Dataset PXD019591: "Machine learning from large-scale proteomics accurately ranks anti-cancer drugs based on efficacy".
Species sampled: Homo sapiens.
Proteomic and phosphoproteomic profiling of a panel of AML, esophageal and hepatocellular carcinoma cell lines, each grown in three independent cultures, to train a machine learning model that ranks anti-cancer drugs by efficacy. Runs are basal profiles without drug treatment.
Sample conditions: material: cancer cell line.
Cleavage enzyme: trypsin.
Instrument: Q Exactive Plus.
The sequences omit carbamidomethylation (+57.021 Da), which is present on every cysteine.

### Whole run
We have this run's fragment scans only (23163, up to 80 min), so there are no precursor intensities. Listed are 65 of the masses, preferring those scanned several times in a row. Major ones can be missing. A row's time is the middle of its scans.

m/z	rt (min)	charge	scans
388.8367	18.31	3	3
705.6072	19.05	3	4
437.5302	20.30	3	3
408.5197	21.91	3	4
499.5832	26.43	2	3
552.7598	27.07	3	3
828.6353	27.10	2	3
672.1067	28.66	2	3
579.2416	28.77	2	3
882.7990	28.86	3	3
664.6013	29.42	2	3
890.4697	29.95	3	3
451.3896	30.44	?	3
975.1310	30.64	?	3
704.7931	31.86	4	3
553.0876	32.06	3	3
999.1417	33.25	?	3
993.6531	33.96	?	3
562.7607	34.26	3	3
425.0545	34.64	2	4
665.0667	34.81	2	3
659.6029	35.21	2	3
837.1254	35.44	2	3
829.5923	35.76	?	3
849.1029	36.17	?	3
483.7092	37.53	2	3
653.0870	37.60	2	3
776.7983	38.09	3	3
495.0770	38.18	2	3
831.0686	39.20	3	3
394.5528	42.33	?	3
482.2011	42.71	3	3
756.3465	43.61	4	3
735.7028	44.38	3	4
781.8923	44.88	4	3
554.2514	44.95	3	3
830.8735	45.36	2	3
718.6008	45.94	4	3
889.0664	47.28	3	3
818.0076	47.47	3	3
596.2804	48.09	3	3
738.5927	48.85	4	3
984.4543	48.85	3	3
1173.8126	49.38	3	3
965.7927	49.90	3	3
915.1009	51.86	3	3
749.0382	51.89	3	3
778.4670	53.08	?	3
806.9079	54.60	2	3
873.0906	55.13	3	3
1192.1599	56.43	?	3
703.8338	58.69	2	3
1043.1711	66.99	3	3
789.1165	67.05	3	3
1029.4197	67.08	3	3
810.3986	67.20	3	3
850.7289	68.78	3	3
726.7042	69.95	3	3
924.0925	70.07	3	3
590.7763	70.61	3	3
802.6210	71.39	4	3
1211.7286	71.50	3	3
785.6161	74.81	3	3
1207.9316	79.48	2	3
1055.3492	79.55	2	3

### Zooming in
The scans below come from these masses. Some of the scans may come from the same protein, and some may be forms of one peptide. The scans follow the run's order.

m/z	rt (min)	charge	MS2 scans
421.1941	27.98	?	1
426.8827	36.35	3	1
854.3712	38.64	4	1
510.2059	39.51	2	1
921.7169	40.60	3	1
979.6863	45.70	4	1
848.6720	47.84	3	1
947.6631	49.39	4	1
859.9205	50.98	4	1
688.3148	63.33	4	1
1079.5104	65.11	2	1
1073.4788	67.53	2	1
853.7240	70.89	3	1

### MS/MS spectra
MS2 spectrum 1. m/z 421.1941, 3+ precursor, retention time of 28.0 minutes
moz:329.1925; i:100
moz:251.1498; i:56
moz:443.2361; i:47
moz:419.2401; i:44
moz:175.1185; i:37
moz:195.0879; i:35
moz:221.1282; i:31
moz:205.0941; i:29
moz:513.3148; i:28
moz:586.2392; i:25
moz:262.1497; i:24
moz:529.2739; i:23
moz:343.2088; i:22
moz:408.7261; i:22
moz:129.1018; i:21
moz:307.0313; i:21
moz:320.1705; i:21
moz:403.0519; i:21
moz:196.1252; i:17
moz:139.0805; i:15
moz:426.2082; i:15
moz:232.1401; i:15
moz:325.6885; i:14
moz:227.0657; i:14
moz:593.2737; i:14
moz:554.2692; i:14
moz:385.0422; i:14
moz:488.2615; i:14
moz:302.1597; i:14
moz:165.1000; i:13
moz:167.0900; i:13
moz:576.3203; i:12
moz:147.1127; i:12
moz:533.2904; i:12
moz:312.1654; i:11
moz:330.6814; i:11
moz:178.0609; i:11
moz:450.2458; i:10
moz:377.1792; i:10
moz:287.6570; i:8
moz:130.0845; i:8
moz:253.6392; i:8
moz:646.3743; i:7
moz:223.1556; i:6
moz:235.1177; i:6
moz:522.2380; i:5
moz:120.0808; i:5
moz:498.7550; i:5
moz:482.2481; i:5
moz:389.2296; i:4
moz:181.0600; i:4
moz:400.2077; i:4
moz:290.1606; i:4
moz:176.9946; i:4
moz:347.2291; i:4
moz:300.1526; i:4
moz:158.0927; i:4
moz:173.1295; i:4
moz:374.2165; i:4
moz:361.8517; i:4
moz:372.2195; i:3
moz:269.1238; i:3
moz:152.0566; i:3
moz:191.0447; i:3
What each peak is:
158.0927 → y1-NH3+
165.1000 → y3++
175.1185 → y1+
223.1556 → a2+
232.1401 → y2+
251.1498 → b2+
253.6392 → b5-H3PO4++
269.1238 → internal-NPG
312.1654 → y3-NH3+
320.1705 → b3-H2O+
329.1925 → y3+
419.2401 → b4-H2O+
426.2082 → y4-NH3+
443.2361 → y4+
554.2692 → y5-NH3+
586.2392 → b5-H2O+
Candidates, best first:
- HLSVS[+79.9663]SQNPGR - 50%
- HLS[+79.9663]VSSQNPGR - 40%
- HLSVSS[+79.9663]QNPGR - 5%
Too few site-determining ions to place the modification firmly.
Protein: Mitogen-activated protein kinase kinase kinase 3 (MAP3K3, Q99759)

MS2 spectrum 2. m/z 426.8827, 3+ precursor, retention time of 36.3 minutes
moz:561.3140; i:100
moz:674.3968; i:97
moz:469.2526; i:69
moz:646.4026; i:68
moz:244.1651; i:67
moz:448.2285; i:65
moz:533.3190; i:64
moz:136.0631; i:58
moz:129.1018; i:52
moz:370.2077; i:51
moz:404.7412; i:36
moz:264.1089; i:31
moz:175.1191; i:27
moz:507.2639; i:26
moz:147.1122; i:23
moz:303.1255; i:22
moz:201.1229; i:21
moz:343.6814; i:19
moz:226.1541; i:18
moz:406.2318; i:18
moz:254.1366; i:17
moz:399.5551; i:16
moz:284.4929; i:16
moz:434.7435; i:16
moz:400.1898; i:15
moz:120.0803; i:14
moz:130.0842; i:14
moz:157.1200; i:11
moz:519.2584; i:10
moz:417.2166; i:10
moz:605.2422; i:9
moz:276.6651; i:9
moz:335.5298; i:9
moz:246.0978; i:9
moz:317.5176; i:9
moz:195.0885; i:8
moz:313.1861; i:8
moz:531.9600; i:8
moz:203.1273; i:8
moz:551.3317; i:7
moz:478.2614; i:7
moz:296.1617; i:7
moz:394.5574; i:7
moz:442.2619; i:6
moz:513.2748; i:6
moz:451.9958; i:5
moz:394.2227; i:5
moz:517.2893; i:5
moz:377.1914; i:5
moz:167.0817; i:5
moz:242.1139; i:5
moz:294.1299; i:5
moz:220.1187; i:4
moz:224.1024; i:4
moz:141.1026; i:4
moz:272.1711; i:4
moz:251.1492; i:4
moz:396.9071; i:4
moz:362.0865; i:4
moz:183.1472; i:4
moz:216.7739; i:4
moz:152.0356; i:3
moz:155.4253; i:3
What each peak is:
120.0803 → immonium F
129.1018 → y1-H2O+
130.0842 → y1-NH3+
147.1122 → y1+
195.0885 → internal-HG
226.1541 → y2-H2O+
244.1651 → y2+
251.1492 → internal-LH
254.1366 → y5-H3PO4++
303.1255 → y5++
313.1861 → y3-H3PO4+
362.0865 → internal-HGS[+79.9663]
370.2077 → y4-H3PO4+
394.2227 → precursor-H3PO4+++
394.5574 → precursor-H3PO4+++ 13C
406.2318 → b7++
434.7435 → b8++
448.2285 → b4+
469.2526 → b9-H3PO4++
507.2639 → y5-H3PO4+
533.3190 → a5+
561.3140 → b5+
605.2422 → y5+
646.4026 → a6+
674.3968 → b6+
Candidates, best first:
- RFSGLLHGS[+79.9663]PK - 99%
Protein: Proline-serine-threonine phosphatase-interacting protein 1 (PSTPIP1, O43586)

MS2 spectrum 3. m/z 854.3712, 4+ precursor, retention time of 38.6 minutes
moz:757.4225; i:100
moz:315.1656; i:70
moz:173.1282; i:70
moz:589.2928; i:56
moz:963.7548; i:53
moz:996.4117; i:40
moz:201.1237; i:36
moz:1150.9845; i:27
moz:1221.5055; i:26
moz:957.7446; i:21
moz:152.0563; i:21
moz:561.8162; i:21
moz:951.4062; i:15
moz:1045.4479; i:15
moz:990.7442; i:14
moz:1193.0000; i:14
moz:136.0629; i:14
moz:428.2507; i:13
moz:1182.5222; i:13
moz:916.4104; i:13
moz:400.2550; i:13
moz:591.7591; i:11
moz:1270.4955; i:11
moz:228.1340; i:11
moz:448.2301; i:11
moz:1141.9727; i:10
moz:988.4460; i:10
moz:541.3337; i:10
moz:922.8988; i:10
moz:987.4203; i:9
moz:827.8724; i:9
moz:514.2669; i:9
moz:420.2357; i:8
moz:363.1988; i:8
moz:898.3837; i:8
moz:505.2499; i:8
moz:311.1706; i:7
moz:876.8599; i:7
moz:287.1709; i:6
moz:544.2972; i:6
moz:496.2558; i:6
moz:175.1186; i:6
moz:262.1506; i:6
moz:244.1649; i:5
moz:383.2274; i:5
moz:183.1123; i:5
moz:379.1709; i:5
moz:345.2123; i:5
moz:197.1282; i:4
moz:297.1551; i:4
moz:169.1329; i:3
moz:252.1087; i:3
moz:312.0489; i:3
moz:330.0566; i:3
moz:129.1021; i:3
What each peak is:
169.1329 → internal-PV-CO
173.1282 → a2+
175.1186 → y1+
183.1123 → b2-H2O+
197.1282 → internal-PV
201.1237 → b2+
228.1340 → internal-LN
252.1087 → internal-NH
262.1506 → y2+
287.1709 → a3+
297.1551 → b3-H2O+
311.1706 → internal-PVN
315.1656 → b3+
363.1988 → y3+
400.2550 → a4+
428.2507 → b4+
448.2301 → internal-PVNH
505.2499 → internal-PVNHG
589.2928 → y5+
591.7591 → y11-H3PO4++
827.8724 → y16-H3PO4++
876.8599 → y16++
916.4104 → y9-H3PO4+
951.4062 → y18-H3PO4++
996.4117 → y27+++
1045.4479 → y10-H3PO4+
1182.5222 → y11-H3PO4+
1193.0000 → y22-H3PO4++
1221.5055 → y23-H3PO4++
1270.4955 → y23++
Candidates, best first:
- SLNIPVNHGPQEESCGSSQLHENSGS[+79.9663]PETSR - 65%
- SLNIPVNHGPQEESCGSSQLHENS[+79.9663]GSPETSR - 25%
Too few site-determining ions to place the modification firmly.
Protein: Receptor-interacting serine/threonine-protein kinase 2 (RIPK2, O43353)

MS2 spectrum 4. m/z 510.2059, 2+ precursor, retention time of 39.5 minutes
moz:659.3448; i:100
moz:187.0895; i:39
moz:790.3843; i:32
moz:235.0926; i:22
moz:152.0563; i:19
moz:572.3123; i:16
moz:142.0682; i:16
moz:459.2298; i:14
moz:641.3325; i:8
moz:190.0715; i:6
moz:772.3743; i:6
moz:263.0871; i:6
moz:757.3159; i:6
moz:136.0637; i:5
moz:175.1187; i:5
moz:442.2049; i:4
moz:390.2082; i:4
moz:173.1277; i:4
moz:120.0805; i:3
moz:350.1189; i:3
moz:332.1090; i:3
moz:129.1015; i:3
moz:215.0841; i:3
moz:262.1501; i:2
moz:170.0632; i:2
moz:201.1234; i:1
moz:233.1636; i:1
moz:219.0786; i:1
What each peak is:
173.1277 → internal-SL-CO
175.1187 → y1+
201.1234 → internal-SL
219.0786 → internal-MS
235.0926 → a2+
262.1501 → y2+
263.0871 → b2+
332.1090 → b3-H2O+
350.1189 → b3+
390.2082 → y3+
459.2298 → y4-H3PO4+
572.3123 → y5-H3PO4+
659.3448 → y6-H3PO4+
757.3159 → y6+
790.3843 → y7-H3PO4+
Candidates, best first:
- MMSLS[+79.9663]QSR - 99%
Protein: Receptor-interacting serine/threonine-protein kinase 2 (RIPK2, O43353)

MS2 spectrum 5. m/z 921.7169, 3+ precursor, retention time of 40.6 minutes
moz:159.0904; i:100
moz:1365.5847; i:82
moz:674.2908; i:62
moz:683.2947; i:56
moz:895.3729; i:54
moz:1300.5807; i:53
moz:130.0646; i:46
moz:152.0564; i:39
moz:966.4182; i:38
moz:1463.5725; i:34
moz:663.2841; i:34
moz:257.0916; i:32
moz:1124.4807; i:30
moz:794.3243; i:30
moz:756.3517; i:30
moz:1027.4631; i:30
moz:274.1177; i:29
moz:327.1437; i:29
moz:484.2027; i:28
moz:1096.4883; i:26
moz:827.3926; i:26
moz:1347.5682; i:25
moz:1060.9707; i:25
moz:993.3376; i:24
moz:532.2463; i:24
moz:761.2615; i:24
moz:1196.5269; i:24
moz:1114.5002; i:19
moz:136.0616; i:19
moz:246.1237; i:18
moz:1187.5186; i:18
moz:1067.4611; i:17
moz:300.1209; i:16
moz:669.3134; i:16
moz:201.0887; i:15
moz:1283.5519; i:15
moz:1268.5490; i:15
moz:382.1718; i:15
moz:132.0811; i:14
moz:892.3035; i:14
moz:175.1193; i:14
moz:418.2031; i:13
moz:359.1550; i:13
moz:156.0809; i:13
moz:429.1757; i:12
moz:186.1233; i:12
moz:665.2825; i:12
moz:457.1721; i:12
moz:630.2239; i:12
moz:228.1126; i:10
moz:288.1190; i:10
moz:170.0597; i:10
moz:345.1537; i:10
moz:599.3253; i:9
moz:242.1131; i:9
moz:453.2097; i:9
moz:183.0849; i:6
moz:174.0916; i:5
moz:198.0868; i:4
What each peak is:
159.0904 → immonium W
175.1193 → y1+
186.1233 → internal-GK
242.1131 → internal-PGS
246.1237 → a2+
274.1177 → b2+
288.1190 → internal-SAE
327.1437 → b3-H2O+
345.1537 → b3+
359.1550 → internal-SAEA
418.2031 → y4-H3PO4+
484.2027 → internal-PSPSD
532.2463 → y5-H3PO4+
630.2239 → y5+
663.2841 → y6-H3PO4+
683.2947 → y14-H3PO4++
761.2615 → y6+
794.3243 → y7-H3PO4+
892.3035 → y7+
895.3729 → y8-H3PO4+
966.4182 → y9-H3PO4+
993.3376 → y8+
1060.9707 → y22-H3PO4++
1067.4611 → b22++
1096.4883 → y23-H3PO4++
1124.4807 → b23++
1196.5269 → y25-H3PO4++
1268.5490 → y13-H3PO4+
1283.5519 → b13-NH3+
1300.5807 → b13+
1365.5847 → y14-H3PO4+
1463.5725 → y14+
Candidates, best first:
- WSAEASGKPSPSDPGSGTATMMNSSS[+79.9663]R - 45%
- WSAEASGKPSPSDPGSGTATMMNSS[+79.9663]SR - 30%
- WSAEASGKPSPSDPGSGTATMMNS[+79.9663]SSR - 25%
Too few site-determining ions to place the modification firmly.
Protein: Transport and Golgi organization protein 1 homolog (MIA3, Q5JRA6)

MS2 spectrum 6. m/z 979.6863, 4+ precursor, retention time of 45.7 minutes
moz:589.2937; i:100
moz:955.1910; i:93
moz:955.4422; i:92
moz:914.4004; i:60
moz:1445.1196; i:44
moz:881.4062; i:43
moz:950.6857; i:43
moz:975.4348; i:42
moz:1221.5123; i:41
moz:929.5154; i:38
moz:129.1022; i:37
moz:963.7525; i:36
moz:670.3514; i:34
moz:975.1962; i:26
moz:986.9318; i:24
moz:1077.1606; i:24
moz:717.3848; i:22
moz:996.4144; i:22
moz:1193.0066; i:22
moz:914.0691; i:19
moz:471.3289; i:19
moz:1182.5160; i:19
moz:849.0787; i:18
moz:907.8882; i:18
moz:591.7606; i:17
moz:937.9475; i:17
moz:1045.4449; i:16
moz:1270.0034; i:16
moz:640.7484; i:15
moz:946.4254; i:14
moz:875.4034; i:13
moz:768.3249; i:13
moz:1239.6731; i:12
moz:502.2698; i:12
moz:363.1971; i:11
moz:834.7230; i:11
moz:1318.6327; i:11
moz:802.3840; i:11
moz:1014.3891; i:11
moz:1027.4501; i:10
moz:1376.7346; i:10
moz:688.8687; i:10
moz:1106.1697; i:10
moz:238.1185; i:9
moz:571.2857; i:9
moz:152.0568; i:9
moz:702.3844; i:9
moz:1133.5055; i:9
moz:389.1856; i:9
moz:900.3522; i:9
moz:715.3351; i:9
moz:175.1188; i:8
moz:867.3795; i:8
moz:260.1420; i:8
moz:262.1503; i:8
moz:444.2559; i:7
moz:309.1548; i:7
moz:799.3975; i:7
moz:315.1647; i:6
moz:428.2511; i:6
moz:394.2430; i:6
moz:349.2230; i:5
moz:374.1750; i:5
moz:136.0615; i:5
What each peak is:
175.1188 → y1+
260.1420 → b2+
262.1503 → y2+
315.1647 → internal-SLN
363.1971 → y3+
374.1750 → internal-MEL
389.1856 → b3+
428.2511 → internal-LSLN
502.2698 → b4+
571.2857 → b5-H2O+
589.2937 → b5+
591.7606 → y11-H3PO4++
640.7484 → y11++
688.8687 → b12++
702.3844 → b6+
715.3351 → y7-H3PO4+
717.3848 → b13++
799.3975 → b7-NH3+
900.3522 → y8+
907.8882 → y17-H3PO4++
929.5154 → b8+
955.1910 → precursor-H3PO4++++
955.4422 → precursor-H3PO4++++ 13C
975.1962 → precursor-H2O++++
975.4348 → precursor-NH3++++
996.4144 → y27+++
1014.3891 → y9+
1045.4449 → y10-H3PO4+
1182.5160 → y11-H3PO4+
1193.0066 → y22-H3PO4++
1221.5123 → y23-H3PO4++
1239.6731 → b11+
1318.6327 → b24++
1376.7346 → b12+
1445.1196 → y27-H3PO4++
Candidates, best first:
- KMELSLNIPVNHGPQEESCGSSQLHENSGS[+79.9663]PETSR - 95%
Protein: Receptor-interacting serine/threonine-protein kinase 2 (RIPK2, O43353)

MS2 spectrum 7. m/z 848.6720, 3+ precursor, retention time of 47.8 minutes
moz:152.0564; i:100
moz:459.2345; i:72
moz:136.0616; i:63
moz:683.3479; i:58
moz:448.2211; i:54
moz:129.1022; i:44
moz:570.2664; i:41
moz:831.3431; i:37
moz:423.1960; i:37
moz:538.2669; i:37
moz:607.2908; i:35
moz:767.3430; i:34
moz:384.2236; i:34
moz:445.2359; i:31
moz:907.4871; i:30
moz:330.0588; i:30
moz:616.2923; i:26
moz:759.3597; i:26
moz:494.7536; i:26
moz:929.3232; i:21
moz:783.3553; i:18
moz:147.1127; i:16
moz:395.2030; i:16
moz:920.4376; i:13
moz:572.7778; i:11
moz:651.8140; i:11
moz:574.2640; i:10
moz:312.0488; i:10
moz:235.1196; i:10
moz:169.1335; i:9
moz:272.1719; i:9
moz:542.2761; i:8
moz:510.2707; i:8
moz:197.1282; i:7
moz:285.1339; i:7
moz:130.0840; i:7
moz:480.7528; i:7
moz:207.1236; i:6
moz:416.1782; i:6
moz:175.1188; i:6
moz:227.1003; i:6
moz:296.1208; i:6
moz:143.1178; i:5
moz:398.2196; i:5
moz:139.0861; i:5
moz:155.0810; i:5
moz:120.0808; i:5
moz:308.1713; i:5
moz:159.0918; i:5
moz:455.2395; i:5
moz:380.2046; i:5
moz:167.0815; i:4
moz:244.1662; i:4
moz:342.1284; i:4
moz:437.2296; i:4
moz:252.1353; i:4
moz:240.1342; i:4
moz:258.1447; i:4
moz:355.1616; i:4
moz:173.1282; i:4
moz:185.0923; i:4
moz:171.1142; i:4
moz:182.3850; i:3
What each peak is:
120.0808 → immonium F
129.1022 → y1-H2O+
130.0840 → y1-NH3+
143.1178 → internal-GL-CO
147.1127 → y1+
155.0810 → internal-PG
167.0815 → internal-SP-H2O
171.1142 → internal-GL
185.0923 → internal-SP
207.1236 → internal-PH-CO
235.1196 → internal-PH
258.1447 → a3+
285.1339 → internal-HF
308.1713 → internal-GLH
384.2236 → y4-CH4SO+
395.2030 → a4+
398.2196 → internal-LHF
416.1782 → y8-H3PO4++
423.1960 → b4+
448.2211 → y4+
455.2395 → internal-GLHF
459.2345 → b8++
494.7536 → b9++
538.2669 → b10++
570.2664 → b5+
572.7778 → b11-H3PO4++
574.2640 → y6-H3PO4+
616.2923 → b12-H3PO4++
651.8140 → b13-H3PO4++
683.3479 → b6+
759.3597 → b15-H3PO4++
831.3431 → y8-H3PO4+
929.3232 → y8+
Candidates, best first:
- DGLHFLPHASS[+79.9663]SAQSPCGS[+79.9663]PGM[+15.9949]K - 50%
- DGLHFLPHASSSAQS[+79.9663]PCGS[+79.9663]PGM[+15.9949]K - 25%
- DGLHFLPHASSS[+79.9663]AQSPCGS[+79.9663]PGM[+15.9949]K - 15%
- DGLHFLPHAS[+79.9663]SSAQSPCGS[+79.9663]PGM[+15.9949]K - 10%
Too few site-determining ions to place the modification firmly.
Protein: Girdin (CCDC88A, Q3V6T2)

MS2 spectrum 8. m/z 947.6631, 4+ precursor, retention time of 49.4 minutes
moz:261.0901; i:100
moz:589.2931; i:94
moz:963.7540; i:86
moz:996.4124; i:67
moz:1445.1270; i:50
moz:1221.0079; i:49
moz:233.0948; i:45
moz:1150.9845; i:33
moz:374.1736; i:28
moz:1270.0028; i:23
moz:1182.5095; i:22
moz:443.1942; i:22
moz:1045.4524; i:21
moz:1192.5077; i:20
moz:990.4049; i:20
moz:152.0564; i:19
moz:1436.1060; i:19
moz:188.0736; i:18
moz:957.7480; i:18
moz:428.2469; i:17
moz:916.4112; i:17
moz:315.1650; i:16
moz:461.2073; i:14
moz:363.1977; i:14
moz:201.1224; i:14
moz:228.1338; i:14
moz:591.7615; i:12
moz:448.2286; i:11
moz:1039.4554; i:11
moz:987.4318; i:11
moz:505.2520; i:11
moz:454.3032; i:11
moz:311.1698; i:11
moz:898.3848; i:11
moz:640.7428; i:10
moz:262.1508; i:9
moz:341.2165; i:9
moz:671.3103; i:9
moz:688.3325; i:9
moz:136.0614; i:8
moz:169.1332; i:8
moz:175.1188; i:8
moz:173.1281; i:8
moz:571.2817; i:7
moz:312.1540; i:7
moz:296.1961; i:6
Against scan 6, this peptide measures about 128.09 Da lighter. Shared peaks include scan 6's y1+, y2+, y3+, y11++ and y27+++. Moved by the same mass: that scan's b3+ to 261.0901 (b2+ here), b4+ to 374.1736 (b3+ here), b5+ to 461.2073 (b4+ here).
What each peak is:
173.1281 → internal-LS-CO
175.1188 → y1+
201.1224 → internal-LS
228.1338 → internal-LN
233.0948 → a2+
261.0901 → b2+
262.1508 → y2+
311.1698 → internal-PVN
315.1650 → internal-SLN
341.2165 → internal-LNI
363.1977 → y3+
374.1736 → b3+
428.2469 → internal-LSLN
443.1942 → b4-H2O+
448.2286 → internal-PVNH
461.2073 → b4+
505.2520 → internal-PVNHG
571.2817 → y5-H2O+
589.2931 → y5+
591.7615 → y11-H3PO4++
640.7428 → y11++
671.3103 → b6-NH3+
688.3325 → b6+
916.4112 → y9-H3PO4+
996.4124 → y27+++
1045.4524 → y10-H3PO4+
1182.5095 → y11-H3PO4+
1445.1270 → y27-H3PO4++
Candidates, best first:
- MELSLNIPVNHGPQEESCGSSQLHENSGS[+79.9663]PETSR - 70%
- MELSLNIPVNHGPQEESCGSSQLHENS[+79.9663]GSPETSR - 15%
Too few site-determining ions to place the modification firmly.
Protein: Receptor-interacting serine/threonine-protein kinase 2 (RIPK2, O43353)

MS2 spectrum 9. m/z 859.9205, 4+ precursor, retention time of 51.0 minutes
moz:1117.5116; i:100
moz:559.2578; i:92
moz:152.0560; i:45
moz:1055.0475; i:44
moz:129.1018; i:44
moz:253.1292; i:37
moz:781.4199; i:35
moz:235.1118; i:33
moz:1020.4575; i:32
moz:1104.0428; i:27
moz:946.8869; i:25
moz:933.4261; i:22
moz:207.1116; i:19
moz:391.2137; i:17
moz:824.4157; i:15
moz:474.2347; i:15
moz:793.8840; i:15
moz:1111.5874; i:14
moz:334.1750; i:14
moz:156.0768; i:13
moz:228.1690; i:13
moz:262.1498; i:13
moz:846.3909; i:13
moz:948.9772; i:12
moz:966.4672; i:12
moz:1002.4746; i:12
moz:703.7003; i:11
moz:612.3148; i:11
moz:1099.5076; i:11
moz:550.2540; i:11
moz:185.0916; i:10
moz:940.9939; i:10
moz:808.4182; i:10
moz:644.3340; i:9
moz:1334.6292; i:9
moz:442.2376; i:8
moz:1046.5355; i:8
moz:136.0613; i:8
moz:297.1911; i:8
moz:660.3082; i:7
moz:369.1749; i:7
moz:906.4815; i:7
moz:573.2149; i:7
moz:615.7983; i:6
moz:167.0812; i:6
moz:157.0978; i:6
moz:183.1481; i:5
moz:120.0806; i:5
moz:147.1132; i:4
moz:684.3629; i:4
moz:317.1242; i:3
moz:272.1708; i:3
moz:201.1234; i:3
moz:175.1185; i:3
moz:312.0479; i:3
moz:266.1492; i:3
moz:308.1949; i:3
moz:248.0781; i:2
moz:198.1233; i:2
What each peak is:
120.0806 → immonium F
129.1018 → y1-H2O+
147.1132 → y1+
157.0978 → internal-PS-CO
167.0812 → internal-PS-H2O
185.0916 → internal-PS
201.1234 → internal-SL
207.1116 → a2+
228.1690 → internal-VK
235.1118 → b2+
334.1750 → b3+
442.2376 → y4+
550.2540 → y11-H2O++
559.2578 → y11++
615.7983 → y12++
644.3340 → y6+
846.3909 → y8+
906.4815 → b17++
933.4261 → y9+
940.9939 → b18-H3PO4++
1020.4575 → y10+
1046.5355 → b19++
1055.0475 → b20-H3PO4++
1099.5076 → y11-H2O+
1104.0428 → b20++
1111.5874 → b21-H3PO4++
1117.5116 → y11+
Candidates, best first:
- SFVKPPSLANLDKVNSNS[+79.9663]LDLPSSSDTTHASK - 50%
- SFVKPPS[+79.9663]LANLDKVNSNSLDLPSSSDTTHASK - 25%
- SFVKPPSLANLDKVNS[+79.9663]NSLDLPSSSDTTHASK - 15%
Too few site-determining ions to place the modification firmly.
Protein: Neuron navigator 1 (NAV1, Q8NEY1)

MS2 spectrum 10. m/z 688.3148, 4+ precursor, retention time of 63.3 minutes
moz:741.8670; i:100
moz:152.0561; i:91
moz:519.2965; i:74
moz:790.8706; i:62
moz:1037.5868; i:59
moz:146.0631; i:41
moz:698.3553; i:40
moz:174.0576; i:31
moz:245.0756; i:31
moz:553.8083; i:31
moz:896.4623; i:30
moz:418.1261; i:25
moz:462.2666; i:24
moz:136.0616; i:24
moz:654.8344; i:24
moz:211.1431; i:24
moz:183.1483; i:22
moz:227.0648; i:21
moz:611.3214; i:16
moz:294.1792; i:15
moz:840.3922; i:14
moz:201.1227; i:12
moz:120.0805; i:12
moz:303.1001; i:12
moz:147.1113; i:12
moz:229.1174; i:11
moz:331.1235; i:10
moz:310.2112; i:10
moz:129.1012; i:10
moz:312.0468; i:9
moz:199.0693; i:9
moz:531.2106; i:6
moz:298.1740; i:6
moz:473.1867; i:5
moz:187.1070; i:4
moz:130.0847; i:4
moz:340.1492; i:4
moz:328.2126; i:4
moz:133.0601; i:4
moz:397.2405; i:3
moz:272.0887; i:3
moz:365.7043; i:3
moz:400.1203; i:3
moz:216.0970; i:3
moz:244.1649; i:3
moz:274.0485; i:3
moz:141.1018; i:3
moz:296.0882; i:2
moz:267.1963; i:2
What each peak is:
120.0805 → immonium F
129.1012 → y1-H2O+
130.0847 → y1-NH3+
146.0631 → a1+
147.1113 → y1+
174.0576 → b1+
183.1483 → internal-PL-CO
187.1070 → internal-VS
201.1227 → internal-DL-CO
211.1431 → internal-PL
216.0970 → internal-QS
227.0648 → internal-ED-H2O
229.1174 → internal-DL
245.0756 → internal-ED
294.1792 → y2+
298.1740 → internal-SPL
303.1001 → b2+
310.2112 → internal-PLV
331.1235 → internal-DQS
397.2405 → internal-SPLV
400.1203 → b3-H2O+
418.1261 → b3+
462.2666 → y4+
473.1867 → internal-EDLD
519.2965 → y9++
531.2106 → b4+
553.8083 → y10-H3PO4++
611.3214 → y11-H3PO4++
654.8344 → y12-H3PO4++
698.3553 → y13-H3PO4++
741.8670 → y14-H3PO4++
840.3922 → y15++
896.4623 → y17-H3PO4++
1037.5868 → y9+
Candidates, best first:
- [+42.0106]-MEDLDQSPLVSSSDS[+79.9663]PPRPQPAFK - 99%
Protein: Reticulon-4 (RTN4, Q9NQC3)

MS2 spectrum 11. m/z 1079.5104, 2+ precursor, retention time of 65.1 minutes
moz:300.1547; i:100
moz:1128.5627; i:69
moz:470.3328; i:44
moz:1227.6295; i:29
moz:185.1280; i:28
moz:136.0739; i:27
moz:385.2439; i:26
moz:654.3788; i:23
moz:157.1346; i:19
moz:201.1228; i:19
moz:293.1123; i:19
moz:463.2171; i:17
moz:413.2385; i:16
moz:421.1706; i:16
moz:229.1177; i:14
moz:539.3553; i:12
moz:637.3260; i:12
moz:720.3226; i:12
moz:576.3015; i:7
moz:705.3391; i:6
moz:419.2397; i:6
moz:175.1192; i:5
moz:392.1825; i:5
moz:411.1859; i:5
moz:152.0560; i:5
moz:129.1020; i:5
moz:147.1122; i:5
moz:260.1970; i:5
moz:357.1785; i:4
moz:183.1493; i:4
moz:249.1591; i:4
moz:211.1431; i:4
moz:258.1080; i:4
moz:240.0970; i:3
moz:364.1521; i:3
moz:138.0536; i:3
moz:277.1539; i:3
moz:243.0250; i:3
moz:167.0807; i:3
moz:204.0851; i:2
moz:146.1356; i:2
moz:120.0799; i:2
What each peak is:
129.1020 → y1-H2O+
136.0739 → immonium Y
147.1122 → y1+
157.1346 → a2+
183.1493 → internal-PL-CO
185.1280 → b2+
201.1228 → internal-ID-CO
211.1431 → internal-PL
229.1177 → internal-ID
240.0970 → internal-EQ-H2O
249.1591 → internal-IY-CO
258.1080 → internal-EQ
260.1970 → y2+
277.1539 → internal-IY
293.1123 → internal-YE
300.1547 → b3+
357.1785 → internal-EQV
385.2439 → a4+
392.1825 → internal-DIY
413.2385 → b4+
421.1706 → internal-YEQ
470.3328 → y4+
539.3553 → y5-H3PO4+
576.3015 → b5+
637.3260 → y5+
654.3788 → y6-H3PO4+
705.3391 → b6+
1128.5627 → y11-H3PO4+
1227.6295 → y12-H3PO4+
Candidates, best first:
- AIDIYEQVGTNAMDS[+79.9663]PLLK - 99%
Protein: Alpha-soluble NSF attachment protein (NAPA, P54920)

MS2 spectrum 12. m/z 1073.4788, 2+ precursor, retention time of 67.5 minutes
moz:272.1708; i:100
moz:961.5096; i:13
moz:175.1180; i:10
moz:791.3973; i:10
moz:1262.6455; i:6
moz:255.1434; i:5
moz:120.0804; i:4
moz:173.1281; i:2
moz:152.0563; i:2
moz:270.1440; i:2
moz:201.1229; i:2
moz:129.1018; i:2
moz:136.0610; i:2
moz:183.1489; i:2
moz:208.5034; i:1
What each peak is:
173.1281 → a2+
175.1180 → y1+
201.1229 → b2+
255.1434 → y2-NH3+
270.1440 → b3-H3PO4+
272.1708 → y2+
791.3973 → y6+
961.5096 → y8+
1262.6455 → y11+
Candidates, best first:
- SLS[+79.9663]TN[+0.9840]GENMGLAVQYLDPR - 70%
- SLS[+79.9663]TNGEN[+0.9840]MGLAVQYLDPR - 15%
Protein: Mitogen-activated protein kinase kinase kinase 3 (MAP3K3, Q99759)

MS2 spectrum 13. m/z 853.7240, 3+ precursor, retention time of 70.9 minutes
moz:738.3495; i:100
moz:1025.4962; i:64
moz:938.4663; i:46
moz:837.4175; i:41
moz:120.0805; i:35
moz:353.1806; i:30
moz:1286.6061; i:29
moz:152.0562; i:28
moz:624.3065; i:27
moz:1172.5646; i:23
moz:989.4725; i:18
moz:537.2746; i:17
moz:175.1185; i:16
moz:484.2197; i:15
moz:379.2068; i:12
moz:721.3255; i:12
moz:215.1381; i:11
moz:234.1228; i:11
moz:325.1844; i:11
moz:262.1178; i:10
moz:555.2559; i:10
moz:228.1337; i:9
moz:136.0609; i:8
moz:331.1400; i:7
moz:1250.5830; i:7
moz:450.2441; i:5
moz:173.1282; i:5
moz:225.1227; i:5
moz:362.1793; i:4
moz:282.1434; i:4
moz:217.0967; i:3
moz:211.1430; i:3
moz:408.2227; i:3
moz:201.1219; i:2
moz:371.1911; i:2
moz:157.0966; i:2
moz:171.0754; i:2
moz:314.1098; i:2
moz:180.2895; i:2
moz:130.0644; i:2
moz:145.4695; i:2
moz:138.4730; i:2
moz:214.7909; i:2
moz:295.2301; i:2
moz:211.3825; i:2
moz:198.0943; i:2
What each peak is:
120.0805 → immonium F
173.1282 → internal-TV-CO
175.1185 → y1+
201.1219 → internal-TV
215.1381 → a2+
225.1227 → b2-H2O+
228.1337 → internal-IN
234.1228 → internal-NF-CO
262.1178 → internal-NF
282.1434 → b3-H2O+
331.1400 → internal-GAMA
353.1806 → b4-H2O+
362.1793 → y3-NH3+
371.1911 → b4+
379.2068 → y3+
450.2441 → y4+
484.2197 → b5-H2O+
537.2746 → y5+
555.2559 → b6-H2O+
624.3065 → y6+
721.3255 → y7-NH3+
738.3495 → y7+
837.4175 → y8+
938.4663 → y9+
1025.4962 → y10+
1172.5646 → y11+
1286.6061 → y12+
Candidates, best first:
- ELGAMAFS[+79.9663]TTAINFSTVNSSAGFR - 55%
- ELGAMAFSTT[+79.9663]AINFSTVNSSAGFR - 25%
- ELGAMAFST[+79.9663]TAINFSTVNSSAGFR - 20%
Too few site-determining ions to place the modification firmly.
Protein: Girdin (CCDC88A, Q3V6T2)

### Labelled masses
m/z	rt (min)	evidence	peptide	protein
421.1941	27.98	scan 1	HLSVS[+79.9663]SQNPGR (site uncertain)	MAP3K3
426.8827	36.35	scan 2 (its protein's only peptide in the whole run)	RFSGLLHGS[+79.9663]PK	PSTPIP1 (rests on one peptide)
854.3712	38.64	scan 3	SLNIPVNHGPQEESCGSSQLHENSGS[+79.9663]PETSR (site uncertain)	RIPK2
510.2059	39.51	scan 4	MMSLS[+79.9663]QSR	RIPK2
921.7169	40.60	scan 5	WSAEASGKPSPSDPGSGTATMMNSSS[+79.9663]R (site uncertain)	MIA3
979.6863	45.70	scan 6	KMELSLNIPVNHGPQEESCGSSQLHENSGS[+79.9663]PETSR	RIPK2
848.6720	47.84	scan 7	DGLHFLPHASS[+79.9663]SAQSPCGS[+79.9663]PGM[+15.9949]K (site uncertain)	CCDC88A
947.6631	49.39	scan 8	MELSLNIPVNHGPQEESCGSSQLHENSGS[+79.9663]PETSR (site uncertain)	RIPK2
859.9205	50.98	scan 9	SFVKPPSLANLDKVNSNS[+79.9663]LDLPSSSDTTHASK (site uncertain)	NAV1
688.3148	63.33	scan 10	[+42.0106]-MEDLDQSPLVSSSDS[+79.9663]PPRPQPAFK	RTN4
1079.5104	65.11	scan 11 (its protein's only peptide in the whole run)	AIDIYEQVGTNAMDS[+79.9663]PLLK	NAPA (rests on one peptide)
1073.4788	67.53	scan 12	SLS[+79.9663]TN[+0.9840]GENMGLAVQYLDPR (uncertain)	MAP3K3
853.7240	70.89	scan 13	ELGAMAFS[+79.9663]TTAINFSTVNSSAGFR (site uncertain)	CCDC88A

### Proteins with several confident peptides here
- Scans 1 and 12: 2 peptides of Mitogen-activated protein kinase kinase kinase 3 (MAP3K3, Q99759). These scans cover residues 164-174 and 314-332 of its 626 residues.
- Scans 3, 4, 6 and 8: 4 peptides of Receptor-interacting serine/threonine-protein kinase 2 (RIPK2, O43353). These scans cover residues 172-179 and 328-362 of its 540 residues.
- Scans 7 and 13: 2 peptides of Girdin (CCDC88A, Q3V6T2). These scans cover residues 219-241 and 1526-1549 of its 1871 residues.